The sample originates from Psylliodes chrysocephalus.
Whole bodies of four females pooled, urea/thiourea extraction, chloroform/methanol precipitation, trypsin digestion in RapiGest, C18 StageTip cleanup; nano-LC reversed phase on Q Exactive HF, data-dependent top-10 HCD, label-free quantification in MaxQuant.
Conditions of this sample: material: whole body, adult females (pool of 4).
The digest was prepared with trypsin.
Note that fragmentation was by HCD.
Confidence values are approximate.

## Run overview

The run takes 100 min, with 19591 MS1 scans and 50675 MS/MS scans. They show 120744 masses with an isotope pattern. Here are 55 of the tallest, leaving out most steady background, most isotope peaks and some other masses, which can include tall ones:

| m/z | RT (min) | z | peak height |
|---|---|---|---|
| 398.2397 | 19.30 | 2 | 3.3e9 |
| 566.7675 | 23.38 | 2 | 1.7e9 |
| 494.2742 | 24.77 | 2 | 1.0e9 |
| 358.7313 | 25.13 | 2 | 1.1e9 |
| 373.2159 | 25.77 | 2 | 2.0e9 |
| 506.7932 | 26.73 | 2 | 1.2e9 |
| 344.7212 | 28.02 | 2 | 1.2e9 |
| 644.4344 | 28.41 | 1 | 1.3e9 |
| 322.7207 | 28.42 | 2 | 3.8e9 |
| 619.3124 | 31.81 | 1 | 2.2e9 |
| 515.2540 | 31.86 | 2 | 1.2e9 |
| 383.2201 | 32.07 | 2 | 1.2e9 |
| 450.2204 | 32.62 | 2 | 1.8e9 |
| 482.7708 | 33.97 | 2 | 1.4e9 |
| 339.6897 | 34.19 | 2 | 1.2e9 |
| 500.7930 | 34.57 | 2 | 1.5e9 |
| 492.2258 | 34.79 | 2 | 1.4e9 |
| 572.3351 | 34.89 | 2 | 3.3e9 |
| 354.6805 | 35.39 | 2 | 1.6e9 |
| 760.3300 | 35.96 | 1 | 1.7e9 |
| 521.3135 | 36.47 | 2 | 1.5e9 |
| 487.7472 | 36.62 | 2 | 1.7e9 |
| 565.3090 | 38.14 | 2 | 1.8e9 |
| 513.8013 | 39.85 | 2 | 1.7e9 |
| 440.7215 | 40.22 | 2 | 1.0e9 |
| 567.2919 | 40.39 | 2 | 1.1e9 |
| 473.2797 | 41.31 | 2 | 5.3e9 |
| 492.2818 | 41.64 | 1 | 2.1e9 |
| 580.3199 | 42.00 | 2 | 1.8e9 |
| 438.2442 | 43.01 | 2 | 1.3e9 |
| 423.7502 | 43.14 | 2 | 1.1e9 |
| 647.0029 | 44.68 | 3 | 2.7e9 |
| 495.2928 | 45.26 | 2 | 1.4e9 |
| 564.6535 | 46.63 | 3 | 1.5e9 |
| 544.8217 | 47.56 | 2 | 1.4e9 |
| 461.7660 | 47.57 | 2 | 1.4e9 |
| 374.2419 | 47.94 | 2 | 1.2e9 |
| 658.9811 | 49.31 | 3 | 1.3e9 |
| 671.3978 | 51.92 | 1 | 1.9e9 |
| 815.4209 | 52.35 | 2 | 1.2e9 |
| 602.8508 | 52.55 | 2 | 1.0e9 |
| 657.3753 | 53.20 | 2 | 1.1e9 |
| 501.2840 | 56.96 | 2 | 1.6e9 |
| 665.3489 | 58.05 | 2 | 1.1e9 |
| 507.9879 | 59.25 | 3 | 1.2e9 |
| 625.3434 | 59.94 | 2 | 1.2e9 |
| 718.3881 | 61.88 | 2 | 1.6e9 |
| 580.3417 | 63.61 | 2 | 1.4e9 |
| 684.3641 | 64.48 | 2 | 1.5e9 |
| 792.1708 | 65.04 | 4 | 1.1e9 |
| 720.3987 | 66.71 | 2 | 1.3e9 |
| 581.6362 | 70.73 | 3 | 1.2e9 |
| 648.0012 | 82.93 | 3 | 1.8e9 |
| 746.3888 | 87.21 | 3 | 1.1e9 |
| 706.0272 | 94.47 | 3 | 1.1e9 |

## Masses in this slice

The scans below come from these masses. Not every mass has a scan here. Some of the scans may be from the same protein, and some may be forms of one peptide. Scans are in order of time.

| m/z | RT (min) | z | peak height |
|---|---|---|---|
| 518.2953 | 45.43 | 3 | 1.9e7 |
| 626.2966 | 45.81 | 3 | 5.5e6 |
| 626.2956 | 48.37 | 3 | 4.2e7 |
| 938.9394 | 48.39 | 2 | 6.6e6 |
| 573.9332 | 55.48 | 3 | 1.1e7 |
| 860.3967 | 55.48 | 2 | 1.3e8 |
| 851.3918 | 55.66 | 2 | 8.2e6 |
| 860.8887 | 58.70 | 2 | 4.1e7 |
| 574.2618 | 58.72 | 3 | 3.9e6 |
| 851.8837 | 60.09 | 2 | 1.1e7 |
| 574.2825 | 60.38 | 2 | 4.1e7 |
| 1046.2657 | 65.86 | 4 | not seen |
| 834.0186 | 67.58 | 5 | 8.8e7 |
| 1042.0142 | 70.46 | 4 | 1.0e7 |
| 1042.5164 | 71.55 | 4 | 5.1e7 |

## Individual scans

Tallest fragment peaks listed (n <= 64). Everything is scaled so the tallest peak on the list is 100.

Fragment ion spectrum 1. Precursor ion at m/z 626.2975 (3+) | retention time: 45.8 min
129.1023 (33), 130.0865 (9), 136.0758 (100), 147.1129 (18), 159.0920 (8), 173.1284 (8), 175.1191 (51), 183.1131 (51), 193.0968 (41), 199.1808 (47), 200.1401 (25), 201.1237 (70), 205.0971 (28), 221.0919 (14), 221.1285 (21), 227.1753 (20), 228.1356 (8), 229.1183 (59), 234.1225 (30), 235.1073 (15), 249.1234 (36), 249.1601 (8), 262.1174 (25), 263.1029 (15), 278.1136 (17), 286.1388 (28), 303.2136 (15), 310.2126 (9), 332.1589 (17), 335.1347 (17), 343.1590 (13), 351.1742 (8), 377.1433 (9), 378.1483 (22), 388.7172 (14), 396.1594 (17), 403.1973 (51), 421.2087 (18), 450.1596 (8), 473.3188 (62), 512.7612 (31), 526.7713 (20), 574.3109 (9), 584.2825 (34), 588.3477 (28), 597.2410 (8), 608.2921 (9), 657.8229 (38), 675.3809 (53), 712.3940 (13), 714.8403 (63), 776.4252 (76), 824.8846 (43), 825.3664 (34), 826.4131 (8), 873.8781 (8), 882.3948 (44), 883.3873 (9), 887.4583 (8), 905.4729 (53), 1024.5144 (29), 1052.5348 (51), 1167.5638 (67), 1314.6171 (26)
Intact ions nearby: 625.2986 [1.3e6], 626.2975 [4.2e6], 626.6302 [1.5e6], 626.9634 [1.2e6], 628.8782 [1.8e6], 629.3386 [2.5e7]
Matched peaks: 136.08: Y immonium; 175.12: y1; 193.10: int. GY-CO; 200.14: y3-NH3^2; 201.12: a2; 221.09: int. GY; 229.12: b2; 234.12: int. NF-CO; 235.11: int. FD-CO; 262.12: int. NF; 263.10: int. FD; 278.11: int. YN; 286.14: b3; 303.21: y2; 335.13: int. GYN; 377.14: int. NFD; 388.72: y7^2; 450.16: int. DGYN; 473.32: y4; 526.77: y9^2; 584.28: y10^2; 588.35: y5; 657.82: y11^2; 675.38: y6; 714.84: y12^2; 776.43: y7; 824.88: y14^2; 873.88: y15-NH3^2; 882.39: y15^2; 887.46: y8-H2O; 905.47: y8; 1052.53: y9; 1167.56: y10; 1314.62: y11
Interpretation: LDGYNFDFETSN[+0.9840]GIKR [firm, 99%]
Protein: Uncharacterized protein (PSYICH_LOCUS6101, A0A9P0CME9)

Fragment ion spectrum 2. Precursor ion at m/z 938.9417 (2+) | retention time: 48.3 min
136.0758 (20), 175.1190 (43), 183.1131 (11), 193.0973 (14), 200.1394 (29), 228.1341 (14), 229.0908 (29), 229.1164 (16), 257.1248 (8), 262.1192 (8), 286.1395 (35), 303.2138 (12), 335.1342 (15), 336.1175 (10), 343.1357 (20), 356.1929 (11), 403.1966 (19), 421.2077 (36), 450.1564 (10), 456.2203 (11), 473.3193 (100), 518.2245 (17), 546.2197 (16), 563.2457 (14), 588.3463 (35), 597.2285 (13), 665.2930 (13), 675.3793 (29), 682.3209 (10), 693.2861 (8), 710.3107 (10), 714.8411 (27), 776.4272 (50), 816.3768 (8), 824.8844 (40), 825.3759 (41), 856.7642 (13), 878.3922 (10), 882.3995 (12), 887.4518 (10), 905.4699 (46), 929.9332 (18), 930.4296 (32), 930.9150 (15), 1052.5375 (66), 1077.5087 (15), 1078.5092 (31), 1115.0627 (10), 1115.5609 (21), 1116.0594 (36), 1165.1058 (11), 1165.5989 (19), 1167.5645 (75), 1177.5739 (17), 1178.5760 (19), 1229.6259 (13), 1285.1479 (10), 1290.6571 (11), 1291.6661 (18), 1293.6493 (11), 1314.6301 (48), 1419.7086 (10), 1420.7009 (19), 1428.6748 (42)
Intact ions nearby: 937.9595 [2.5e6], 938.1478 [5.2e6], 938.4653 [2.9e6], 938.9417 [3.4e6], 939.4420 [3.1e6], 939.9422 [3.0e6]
The same neutral mass as scan 1, at another charge, but 3 min later. The peaks in common include scan 1's y7, y8, y9, y10, y11, y12^2, y14^2 and y15^2.
Matched peaks: 136.08: Y immonium; 175.12: y1; 229.12: b2; 262.12: int. NF; 286.14: b3; 303.21: y2; 335.13: int. GYN; 336.12: int. DGY; 473.32: y4; 546.22: b5-NH3; 563.25: b5; 588.35: y5; 675.38: y6; 682.32: a6; 693.29: b6-NH3; 710.31: b6; 714.84: y12^2; 776.43: y7; 816.38: y14-NH3^2; 824.88: y14^2; 882.40: y15^2; 887.45: y8-H2O; 905.47: y8; 929.93: parent-H2O^2; 930.43: parent-NH3^2; 1052.54: y9; 1167.56: y10; 1314.63: y11; 1428.67: y12
Interpretation: LDGYNFDFETSN[+0.9840]GIKR [firm, 99%]
Protein: Uncharacterized protein (PSYICH_LOCUS6101, A0A9P0CME9)

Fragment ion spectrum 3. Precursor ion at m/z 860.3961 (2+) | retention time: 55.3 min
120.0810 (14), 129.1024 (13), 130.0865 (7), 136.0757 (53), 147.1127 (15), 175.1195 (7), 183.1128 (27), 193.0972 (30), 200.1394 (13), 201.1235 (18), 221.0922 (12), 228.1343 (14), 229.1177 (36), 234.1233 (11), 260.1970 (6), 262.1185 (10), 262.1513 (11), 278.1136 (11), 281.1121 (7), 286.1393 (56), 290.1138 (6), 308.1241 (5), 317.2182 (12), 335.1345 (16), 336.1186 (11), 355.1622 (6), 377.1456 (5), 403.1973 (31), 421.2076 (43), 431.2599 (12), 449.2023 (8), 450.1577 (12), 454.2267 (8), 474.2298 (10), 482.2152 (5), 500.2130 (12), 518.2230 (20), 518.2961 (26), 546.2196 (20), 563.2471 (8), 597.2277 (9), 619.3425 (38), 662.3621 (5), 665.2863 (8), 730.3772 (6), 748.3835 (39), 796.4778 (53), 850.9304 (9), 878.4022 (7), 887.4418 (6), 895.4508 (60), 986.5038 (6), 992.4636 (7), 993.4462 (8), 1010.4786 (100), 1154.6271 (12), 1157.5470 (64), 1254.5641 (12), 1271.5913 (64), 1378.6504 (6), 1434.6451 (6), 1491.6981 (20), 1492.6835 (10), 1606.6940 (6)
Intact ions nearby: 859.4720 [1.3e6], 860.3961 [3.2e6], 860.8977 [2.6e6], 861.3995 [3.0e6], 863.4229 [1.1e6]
Against scan 2, this peptide measures about 157.09 Da lighter. Recurring here: scan 2's b2, b3 and b5. Moved by the same mass: that scan's y5 to 431.26 (y4 here), y6 to 518.30 (y5 here), y7 to 619.34 (y6 here), y8 to 748.38 (y7 here), y9 to 895.45 (y8 here).
Matched peaks: 120.08: F immonium; 129.10: y1-H2O; 130.09: y1-NH3; 136.08: Y immonium; 147.11: y1; 193.10: int. GY-CO; 201.12: a2; 221.09: int. GY; 229.12: b2; 234.12: int. NF-CO; 260.20: y2; 262.12: int. NF; 278.11: int. YN; 286.14: b3; 317.22: y3; 335.13: int. GYN; 336.12: int. DGY; 377.15: int. NFD; 421.21: a4; 431.26: y4; 449.20: b4; 518.30: y5; 546.22: b5-NH3; 563.25: b5; 619.34: y6; 730.38: y7-H2O; 748.38: y7; 895.45: y8; 992.46: y9-H2O; 993.45: y9-NH3; 1010.48: y9; 1157.55: y10; 1254.56: y11-NH3; 1271.59: y11; 1434.65: y12; 1606.69: y14
Interpretation: LDGYNFDFETSNGIK [firm, 99%]
Protein: Uncharacterized protein (PSYICH_LOCUS6101, A0A9P0CME9)

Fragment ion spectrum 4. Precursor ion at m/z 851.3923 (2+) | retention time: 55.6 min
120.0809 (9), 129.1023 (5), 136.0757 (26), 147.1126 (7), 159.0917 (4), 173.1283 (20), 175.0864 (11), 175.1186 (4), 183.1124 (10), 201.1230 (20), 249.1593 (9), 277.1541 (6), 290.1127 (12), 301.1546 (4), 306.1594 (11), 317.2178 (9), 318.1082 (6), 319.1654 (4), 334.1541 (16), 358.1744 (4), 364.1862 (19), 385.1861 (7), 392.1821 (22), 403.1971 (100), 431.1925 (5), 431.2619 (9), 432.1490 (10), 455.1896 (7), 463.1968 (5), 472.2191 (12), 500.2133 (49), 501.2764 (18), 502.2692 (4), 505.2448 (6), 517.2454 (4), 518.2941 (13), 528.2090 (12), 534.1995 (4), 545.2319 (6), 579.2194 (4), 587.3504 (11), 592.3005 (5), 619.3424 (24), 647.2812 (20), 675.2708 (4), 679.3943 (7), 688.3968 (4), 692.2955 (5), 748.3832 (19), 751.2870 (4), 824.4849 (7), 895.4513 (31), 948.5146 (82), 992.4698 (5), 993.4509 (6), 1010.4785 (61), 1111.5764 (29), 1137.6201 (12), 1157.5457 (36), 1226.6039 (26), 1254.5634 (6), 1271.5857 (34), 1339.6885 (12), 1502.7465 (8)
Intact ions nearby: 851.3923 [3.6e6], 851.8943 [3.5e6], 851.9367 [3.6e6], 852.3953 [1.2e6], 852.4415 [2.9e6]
Relative to scan 3, the neutral mass is about 18.01 Da lighter. The peaks in common include scan 3's y4, y5, y6, y7, y8, y9, y10 and y11. Shifted by that mass: scan 3's b4 to 431.19, b5 to 545.23.
Matched peaks: 120.08: F immonium; 129.10: y1-H2O; 136.08: Y immonium; 147.11: y1; 183.11: a2; 317.22: y3; 318.11: int. D[-18.0106]GY; 403.20: a4; 431.19: b4; 431.26: y4; 432.15: int. D[-18.0106]GYN; 518.29: y5; 528.21: b5-NH3; 545.23: b5; 619.34: y6; 675.27: b6-NH3; 748.38: y7; 895.45: y8; 992.47: y9-H2O; 993.45: y9-NH3; 1010.48: y9; 1157.55: y10; 1254.56: y11-NH3; 1271.59: y11
Interpretation: LD[-18.0106]GYNFDFETSNGIK [good, 85%]
Protein: Uncharacterized protein (PSYICH_LOCUS6101, A0A9P0CME9)

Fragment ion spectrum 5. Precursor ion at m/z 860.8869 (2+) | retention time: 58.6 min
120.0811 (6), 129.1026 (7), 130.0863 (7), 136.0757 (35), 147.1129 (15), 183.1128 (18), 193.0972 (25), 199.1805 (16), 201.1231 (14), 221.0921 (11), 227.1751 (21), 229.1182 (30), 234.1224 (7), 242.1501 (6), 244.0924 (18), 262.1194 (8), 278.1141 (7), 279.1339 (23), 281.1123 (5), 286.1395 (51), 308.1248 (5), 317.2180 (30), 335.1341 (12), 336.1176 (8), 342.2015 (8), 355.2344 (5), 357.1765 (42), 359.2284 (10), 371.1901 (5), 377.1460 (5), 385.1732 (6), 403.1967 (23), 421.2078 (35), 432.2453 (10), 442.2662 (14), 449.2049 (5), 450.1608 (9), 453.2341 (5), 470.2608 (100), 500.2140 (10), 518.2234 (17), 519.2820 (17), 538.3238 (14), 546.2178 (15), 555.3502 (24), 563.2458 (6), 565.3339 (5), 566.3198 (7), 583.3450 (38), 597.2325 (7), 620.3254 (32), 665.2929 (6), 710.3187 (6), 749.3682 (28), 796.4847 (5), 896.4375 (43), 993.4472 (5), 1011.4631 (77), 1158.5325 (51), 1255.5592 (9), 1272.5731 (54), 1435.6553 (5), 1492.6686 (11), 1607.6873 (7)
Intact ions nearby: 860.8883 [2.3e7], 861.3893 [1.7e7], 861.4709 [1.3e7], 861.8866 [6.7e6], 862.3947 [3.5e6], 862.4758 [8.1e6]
Against scan 3, the neutral mass is about 0.98 Da heavier. Recurring here: that scan's b2, b3, b4, b5, y1 and y3. Moved by the same mass: scan 3's y4 to 432.25, y5 to 519.28, y6 to 620.33, y7 to 749.37, y8 to 896.44.
Matched peaks: 120.08: F immonium; 129.10: y1-H2O; 130.09: y1-NH3; 136.08: Y immonium; 147.11: y1; 193.10: int. GY-CO; 201.12: a2; 221.09: int. GY; 229.12: b2; 234.12: int. NF-CO; 262.12: int. NF; 278.11: int. YN; 286.14: b3; 317.22: y3; 335.13: int. GYN; 336.12: int. DGY; 377.15: int. NFD; 421.21: a4; 432.25: y4; 449.20: b4; 450.16: int. DGYN; 519.28: y5; 546.22: b5-NH3; 563.25: b5; 620.33: y6; 710.32: b6; 749.37: y7; 896.44: y8; 993.45: y9-H2O; 1011.46: y9; 1158.53: y10; 1255.56: y11-NH3; 1272.57: y11; 1492.67: y13; 1607.69: y14
Interpretation: LDGYNFDFETSN[+0.9840]GIK [firm, 99%]
Protein: Uncharacterized protein (PSYICH_LOCUS6101, A0A9P0CME9)

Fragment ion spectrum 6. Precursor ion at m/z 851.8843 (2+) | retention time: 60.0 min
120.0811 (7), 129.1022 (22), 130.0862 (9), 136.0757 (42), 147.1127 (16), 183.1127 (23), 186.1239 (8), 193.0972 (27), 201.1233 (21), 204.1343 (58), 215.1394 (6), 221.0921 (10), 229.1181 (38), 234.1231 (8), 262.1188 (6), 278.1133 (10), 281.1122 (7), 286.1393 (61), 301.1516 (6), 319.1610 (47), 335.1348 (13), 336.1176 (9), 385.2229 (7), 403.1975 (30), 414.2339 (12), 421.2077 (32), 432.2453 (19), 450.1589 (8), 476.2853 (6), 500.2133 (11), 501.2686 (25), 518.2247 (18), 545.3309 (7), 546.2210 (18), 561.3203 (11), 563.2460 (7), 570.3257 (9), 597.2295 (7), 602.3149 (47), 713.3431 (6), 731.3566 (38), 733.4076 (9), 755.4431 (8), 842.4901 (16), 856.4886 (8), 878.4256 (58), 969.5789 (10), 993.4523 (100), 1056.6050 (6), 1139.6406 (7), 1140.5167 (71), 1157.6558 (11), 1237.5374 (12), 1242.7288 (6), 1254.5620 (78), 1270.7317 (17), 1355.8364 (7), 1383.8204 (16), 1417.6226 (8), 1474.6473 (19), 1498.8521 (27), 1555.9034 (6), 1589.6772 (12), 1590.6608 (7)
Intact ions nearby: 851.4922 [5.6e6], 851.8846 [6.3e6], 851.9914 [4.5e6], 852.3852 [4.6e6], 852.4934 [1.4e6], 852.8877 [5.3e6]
Relative to scan 3, this peptide measures about 17.02 Da lighter. Recurring here: that scan's b2, b3, b5 and y1. Moved by the same mass: that scan's y4 to 414.23, y5 to 501.27, y6 to 602.31, y7 to 731.36, y8 to 878.43.
Matched peaks: 120.08: F immonium; 129.10: y1-H2O; 130.09: y1-NH3; 136.08: Y immonium; 147.11: y1; 193.10: int. GY-CO; 201.12: a2; 221.09: int. GY; 229.12: b2; 234.12: int. NF-CO; 262.12: int. NF; 278.11: int. YN; 286.14: b3; 335.13: int. GYN; 336.12: int. DGY; 414.23: y4; 450.16: int. DGYN; 501.27: y5; 546.22: b5-NH3; 563.25: b5; 602.31: y6; 713.34: y7-H2O; 731.36: y7; 878.43: y8; 993.45: y9; 1140.52: y10; 1237.54: y11-NH3; 1254.56: y11; 1417.62: y12; 1474.65: y13; 1589.68: y14
Interpretation: LDGYNFDFETSN[-17.0265]GIK [fair, 70%]
Protein: Uncharacterized protein (PSYICH_LOCUS6101, A0A9P0CME9), if the peptide is right

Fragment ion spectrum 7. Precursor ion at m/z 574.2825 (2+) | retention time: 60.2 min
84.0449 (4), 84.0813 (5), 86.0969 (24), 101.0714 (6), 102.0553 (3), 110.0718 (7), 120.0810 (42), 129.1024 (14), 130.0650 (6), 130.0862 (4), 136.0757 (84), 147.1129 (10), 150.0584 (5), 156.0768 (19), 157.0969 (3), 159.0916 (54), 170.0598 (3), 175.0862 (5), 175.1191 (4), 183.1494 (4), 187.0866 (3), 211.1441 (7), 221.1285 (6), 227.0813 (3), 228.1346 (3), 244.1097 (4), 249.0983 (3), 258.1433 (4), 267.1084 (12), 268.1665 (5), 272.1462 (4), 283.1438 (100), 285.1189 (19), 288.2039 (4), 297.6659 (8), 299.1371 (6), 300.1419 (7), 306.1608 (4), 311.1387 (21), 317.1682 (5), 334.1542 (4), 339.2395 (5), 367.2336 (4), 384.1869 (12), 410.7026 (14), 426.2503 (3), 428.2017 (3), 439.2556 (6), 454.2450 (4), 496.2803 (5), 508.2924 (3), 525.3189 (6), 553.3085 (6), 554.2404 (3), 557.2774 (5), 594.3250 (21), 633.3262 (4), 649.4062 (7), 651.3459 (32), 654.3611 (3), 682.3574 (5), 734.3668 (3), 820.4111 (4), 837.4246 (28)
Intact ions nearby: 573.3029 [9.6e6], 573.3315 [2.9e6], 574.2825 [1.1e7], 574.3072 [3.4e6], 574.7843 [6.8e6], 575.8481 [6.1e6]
Matched peaks: 84.04: E-H2O immonium; 86.10: L/I immonium; 102.06: E immonium; 110.07: H immonium; 120.08: F immonium; 136.08: Y immonium; 156.08: y1; 159.09: W immonium; 183.15: int. PL-CO; 211.14: int. PL; 244.11: int. WG; 267.11: y2-H2O; 268.17: int. GPL; 283.14: a2; 285.12: y2; 297.67: y5^2; 306.16: int. FW-CO; 311.14: b2; 317.17: y6-H2O^2; 334.15: int. FW; 367.23: int. GPLV; 384.19: y3; 439.26: int. PLVE; 454.25: int. WGPL; 554.24: b4; 594.33: y5; 651.35: y6; 837.42: y7
Interpretation: YFWGPLVEH [firm, 99%]
Protein: EF-hand domain-containing protein (PSYICH_LOCUS9286, A0A9P0CZZ4)

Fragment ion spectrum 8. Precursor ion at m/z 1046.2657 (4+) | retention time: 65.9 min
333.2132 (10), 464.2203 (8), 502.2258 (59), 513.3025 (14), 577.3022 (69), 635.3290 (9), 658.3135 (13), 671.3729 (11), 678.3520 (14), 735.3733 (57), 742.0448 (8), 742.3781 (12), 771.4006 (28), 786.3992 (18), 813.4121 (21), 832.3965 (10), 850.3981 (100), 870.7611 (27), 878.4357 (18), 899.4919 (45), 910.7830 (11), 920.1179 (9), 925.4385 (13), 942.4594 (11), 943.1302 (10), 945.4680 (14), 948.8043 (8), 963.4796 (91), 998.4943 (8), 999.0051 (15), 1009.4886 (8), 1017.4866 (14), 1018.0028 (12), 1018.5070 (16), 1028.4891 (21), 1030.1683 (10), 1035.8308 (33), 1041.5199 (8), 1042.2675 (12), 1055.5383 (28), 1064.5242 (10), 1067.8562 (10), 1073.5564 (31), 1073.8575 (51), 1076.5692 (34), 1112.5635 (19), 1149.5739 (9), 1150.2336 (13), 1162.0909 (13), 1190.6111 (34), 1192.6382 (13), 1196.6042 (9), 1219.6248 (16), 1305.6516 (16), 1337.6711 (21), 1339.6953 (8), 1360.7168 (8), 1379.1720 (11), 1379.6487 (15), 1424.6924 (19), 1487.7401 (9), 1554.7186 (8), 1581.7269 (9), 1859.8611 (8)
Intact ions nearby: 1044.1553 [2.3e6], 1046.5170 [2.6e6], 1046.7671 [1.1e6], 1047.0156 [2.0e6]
Matched peaks: 333.21: y3; 502.23: b4; 513.30: y5-CH4SO; 577.30: y5; 635.33: b12^2; 658.31: b6; 671.37: y7-CH4SO; 678.35: y6; 735.37: y7; 742.04: b20^3; 742.38: b20^3 iso1; 771.40: b7; 786.40: y14^2; 813.41: b22^3; 832.40: y8-H2O; 850.40: y8; 870.76: b24^3; 878.44: b16^2; 899.49: b8; 942.46: b17^2; 945.47: y9-H2O; 948.80: b26^3; 963.48: y9; 999.01: b18^2; 1035.83: b28^3; 1041.52: parent-H2O^4; 1055.54: b19^2; 1076.57: y10; 1112.56: b20^2; 1149.57: y21^2; 1162.09: b21^2; 1190.61: y11; 1219.62: b22^2; 1305.65: b24^2; 1337.67: y12; 1360.72: y13-CH4SO; 1379.17: b25^2; 1424.69: y13
Interpretation: RTEN[+0.9840]GVLKPGTDKENDQLLNVDGDFSFNLLDGTPM[+15.9949]SVK via the M+1 peak [good, 90%]
Protein: Uncharacterized protein (PSYICH_LOCUS6101, A0A9P0CME9)

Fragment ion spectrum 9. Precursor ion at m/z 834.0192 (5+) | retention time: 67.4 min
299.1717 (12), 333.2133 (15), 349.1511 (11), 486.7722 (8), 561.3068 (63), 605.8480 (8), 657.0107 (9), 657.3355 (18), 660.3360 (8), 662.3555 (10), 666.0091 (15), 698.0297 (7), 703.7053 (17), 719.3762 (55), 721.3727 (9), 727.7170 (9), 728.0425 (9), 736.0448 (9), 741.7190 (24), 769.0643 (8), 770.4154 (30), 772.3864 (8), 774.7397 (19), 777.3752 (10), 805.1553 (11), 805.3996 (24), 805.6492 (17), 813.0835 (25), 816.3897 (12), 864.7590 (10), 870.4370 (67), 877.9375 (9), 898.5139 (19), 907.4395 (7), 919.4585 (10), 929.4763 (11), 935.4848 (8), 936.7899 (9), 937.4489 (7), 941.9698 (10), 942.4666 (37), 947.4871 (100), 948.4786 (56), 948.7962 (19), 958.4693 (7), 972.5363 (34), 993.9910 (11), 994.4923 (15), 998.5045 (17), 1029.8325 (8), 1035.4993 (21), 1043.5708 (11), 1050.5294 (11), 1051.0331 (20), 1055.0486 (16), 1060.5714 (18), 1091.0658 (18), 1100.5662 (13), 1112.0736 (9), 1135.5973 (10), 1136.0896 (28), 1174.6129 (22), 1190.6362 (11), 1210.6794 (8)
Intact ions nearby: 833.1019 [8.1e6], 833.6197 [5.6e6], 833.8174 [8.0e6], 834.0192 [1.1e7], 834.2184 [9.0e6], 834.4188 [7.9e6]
Matched peaks: 333.21: y3; 349.15: int. SFN; 561.31: y5; 657.34: b6; 662.36: y6; 666.01: b18^3; 703.71: b19^3; 719.38: y7; 741.72: b20^3; 770.42: b7; 774.74: b21^3; 813.08: b22^3; 816.39: y8-H2O; 870.44: b24^3; 877.94: b16^2; 898.51: b8; 919.46: b25^3; 929.48: y9-H2O; 941.97: b17^2; 942.47: b17^2 iso1; 947.49: y9; 998.50: b18^2; 1035.50: b28^3; 1055.05: b19^2; 1060.57: y10; 1112.07: b20^2; 1174.61: y11
Interpretation: RTENGVLKPGTDKENDQLLNVDGDFSFNLLDGTPMSVK via the M+2 peak [firm, 98%]
Protein: Uncharacterized protein (PSYICH_LOCUS6101, A0A9P0CME9)

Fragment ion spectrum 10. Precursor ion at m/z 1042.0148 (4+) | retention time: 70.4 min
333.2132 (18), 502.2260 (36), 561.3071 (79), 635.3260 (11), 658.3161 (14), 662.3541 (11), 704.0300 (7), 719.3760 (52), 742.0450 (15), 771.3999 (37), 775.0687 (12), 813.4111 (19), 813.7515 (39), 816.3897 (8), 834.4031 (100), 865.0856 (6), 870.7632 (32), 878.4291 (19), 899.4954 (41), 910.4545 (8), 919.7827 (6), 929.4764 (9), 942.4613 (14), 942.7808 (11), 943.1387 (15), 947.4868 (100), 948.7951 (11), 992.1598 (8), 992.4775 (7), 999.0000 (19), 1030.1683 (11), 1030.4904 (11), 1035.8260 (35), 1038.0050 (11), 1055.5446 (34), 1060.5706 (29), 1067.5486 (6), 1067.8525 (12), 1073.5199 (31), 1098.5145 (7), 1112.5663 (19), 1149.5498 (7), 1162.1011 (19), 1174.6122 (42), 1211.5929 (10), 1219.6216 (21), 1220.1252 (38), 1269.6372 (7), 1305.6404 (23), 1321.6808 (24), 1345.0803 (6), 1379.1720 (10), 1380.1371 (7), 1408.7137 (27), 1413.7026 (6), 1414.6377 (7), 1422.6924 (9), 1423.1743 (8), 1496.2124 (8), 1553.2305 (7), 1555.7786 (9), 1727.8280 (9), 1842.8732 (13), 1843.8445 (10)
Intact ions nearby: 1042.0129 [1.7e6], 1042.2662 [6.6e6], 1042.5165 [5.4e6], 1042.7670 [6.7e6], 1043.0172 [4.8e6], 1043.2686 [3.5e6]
Matched peaks: 333.21: y3; 502.23: b4; 561.31: y5; 635.33: b12^2; 658.32: b6; 662.35: y6; 704.03: b19^3; 719.38: y7; 742.05: b20^3; 771.40: b7; 775.07: b21^3; 813.41: b22^3; 813.75: b22^3 iso1; 816.39: y8-H2O; 834.40: y8; 870.76: b24^3; 878.43: b16^2; 899.50: b8; 919.78: b25^3; 929.48: y9-H2O; 942.46: b17^2; 947.49: y9; 948.80: b26^3; 999.00: b18^2; 1035.83: b28^3; 1055.54: b19^2; 1060.57: y10; 1073.52: b29^3; 1112.57: b20^2; 1162.10: b21^2; 1174.61: y11; 1219.62: b22^2; 1220.13: b22^2 iso1; 1269.64: b12; 1305.64: b24^2; 1321.68: y12; 1379.17: b25^2; 1408.71: y13; 1422.69: b26^2; 1496.21: b27^2; 1553.23: b28^2; 1555.78: y14; 1727.83: y16; 1842.87: y17
Interpretation: RTEN[+0.9840]GVLKPGTDKENDQLLNVDGDFSFNLLDGTPMSVK [good, 95%]
Protein: Uncharacterized protein (PSYICH_LOCUS6101, A0A9P0CME9)

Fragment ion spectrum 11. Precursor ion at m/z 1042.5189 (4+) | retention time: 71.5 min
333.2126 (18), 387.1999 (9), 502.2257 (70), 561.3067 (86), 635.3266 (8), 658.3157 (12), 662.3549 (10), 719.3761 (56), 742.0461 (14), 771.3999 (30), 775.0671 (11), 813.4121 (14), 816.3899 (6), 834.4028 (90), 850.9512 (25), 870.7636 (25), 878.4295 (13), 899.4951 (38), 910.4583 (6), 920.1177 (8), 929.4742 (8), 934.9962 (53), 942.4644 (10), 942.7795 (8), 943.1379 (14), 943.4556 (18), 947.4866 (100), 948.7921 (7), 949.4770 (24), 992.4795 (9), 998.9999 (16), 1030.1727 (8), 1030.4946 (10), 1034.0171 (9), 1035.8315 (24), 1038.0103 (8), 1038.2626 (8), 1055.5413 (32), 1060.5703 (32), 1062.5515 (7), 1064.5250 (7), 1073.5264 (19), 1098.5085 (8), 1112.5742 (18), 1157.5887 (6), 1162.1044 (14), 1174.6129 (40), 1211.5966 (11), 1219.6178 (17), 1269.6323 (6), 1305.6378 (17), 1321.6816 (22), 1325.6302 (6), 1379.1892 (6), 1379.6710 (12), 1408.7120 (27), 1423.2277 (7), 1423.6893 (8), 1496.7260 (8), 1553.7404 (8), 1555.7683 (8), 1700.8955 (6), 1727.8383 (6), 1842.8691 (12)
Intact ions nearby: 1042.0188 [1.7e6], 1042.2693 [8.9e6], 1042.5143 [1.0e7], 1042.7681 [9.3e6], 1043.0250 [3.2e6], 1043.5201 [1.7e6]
Matched peaks: 333.21: y3; 387.20: b3; 502.23: b4; 561.31: y5; 635.33: b12^2; 658.32: b6; 662.35: y6; 719.38: y7; 742.05: b20^3; 771.40: b7; 775.07: b21^3; 813.41: b22^3; 816.39: y8-H2O; 834.40: y8; 870.76: b24^3; 878.43: b16^2; 899.50: b8; 929.47: y9-H2O; 942.46: b17^2; 947.49: y9; 948.79: b26^3; 999.00: b18^2; 1035.83: b28^3; 1055.54: b19^2; 1060.57: y10; 1073.53: b29^3; 1112.57: b20^2; 1157.59: y11-NH3; 1162.10: b21^2; 1174.61: y11; 1219.62: b22^2; 1305.64: b24^2; 1321.68: y12; 1408.71: y13; 1727.84: y16; 1842.87: y17
Interpretation: RTEN[+0.9840]GVLKPGTDKENDQLLNVDGDFSFNLLDGTPMSVK via the M+2 peak [good, 90%]
Protein: Uncharacterized protein (PSYICH_LOCUS6101, A0A9P0CME9)

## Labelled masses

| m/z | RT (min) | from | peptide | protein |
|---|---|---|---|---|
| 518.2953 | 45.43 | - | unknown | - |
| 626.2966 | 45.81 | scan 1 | LDGYNFDFETSN[+0.9840]GIKR | Uncharacterized protein (A0A9P0CME9) |
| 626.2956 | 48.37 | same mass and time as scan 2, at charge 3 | LDGYNFDFETSN[+0.9840]GIKR | Uncharacterized protein (A0A9P0CME9) |
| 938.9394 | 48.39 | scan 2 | LDGYNFDFETSN[+0.9840]GIKR | Uncharacterized protein (A0A9P0CME9) |
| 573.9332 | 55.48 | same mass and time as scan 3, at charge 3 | LDGYNFDFETSNGIK | Uncharacterized protein (A0A9P0CME9) |
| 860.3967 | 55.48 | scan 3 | LDGYNFDFETSNGIK | Uncharacterized protein (A0A9P0CME9) |
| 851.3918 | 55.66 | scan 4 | LD[-18.0106]GYNFDFETSNGIK | Uncharacterized protein (A0A9P0CME9) |
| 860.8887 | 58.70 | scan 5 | LDGYNFDFETSN[+0.9840]GIK | Uncharacterized protein (A0A9P0CME9) |
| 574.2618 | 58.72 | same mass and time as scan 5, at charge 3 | LDGYNFDFETSN[+0.9840]GIK | Uncharacterized protein (A0A9P0CME9) |
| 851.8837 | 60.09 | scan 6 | LDGYNFDFETSN[-17.0265]GIK (uncertain) | Uncharacterized protein (A0A9P0CME9), if the peptide is right |
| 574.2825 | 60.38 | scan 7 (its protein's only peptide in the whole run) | YFWGPLVEH | EF-hand domain-containing protein (A0A9P0CZZ4) (rests on one peptide) |
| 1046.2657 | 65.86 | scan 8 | RTEN[+0.9840]GVLKPGTDKENDQLLNVDGDFSFNLLDGTPM[+15.9949]SVK via the M+1 peak | Uncharacterized protein (A0A9P0CME9) |
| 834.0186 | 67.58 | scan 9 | RTENGVLKPGTDKENDQLLNVDGDFSFNLLDGTPMSVK via the M+2 peak | Uncharacterized protein (A0A9P0CME9) |
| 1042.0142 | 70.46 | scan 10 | RTEN[+0.9840]GVLKPGTDKENDQLLNVDGDFSFNLLDGTPMSVK | Uncharacterized protein (A0A9P0CME9) |
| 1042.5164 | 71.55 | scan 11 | RTEN[+0.9840]GVLKPGTDKENDQLLNVDGDFSFNLLDGTPMSVK via the M+2 peak | Uncharacterized protein (A0A9P0CME9) |

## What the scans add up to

- Scans 1, 2, 3, 4, 5, 8, 9, 10 and 11: 3 peptides of Uncharacterized protein (PSYICH_LOCUS6101, A0A9P0CME9). These scans cover residues 40-92 of its 114 residues. Scan 6 may belong here too.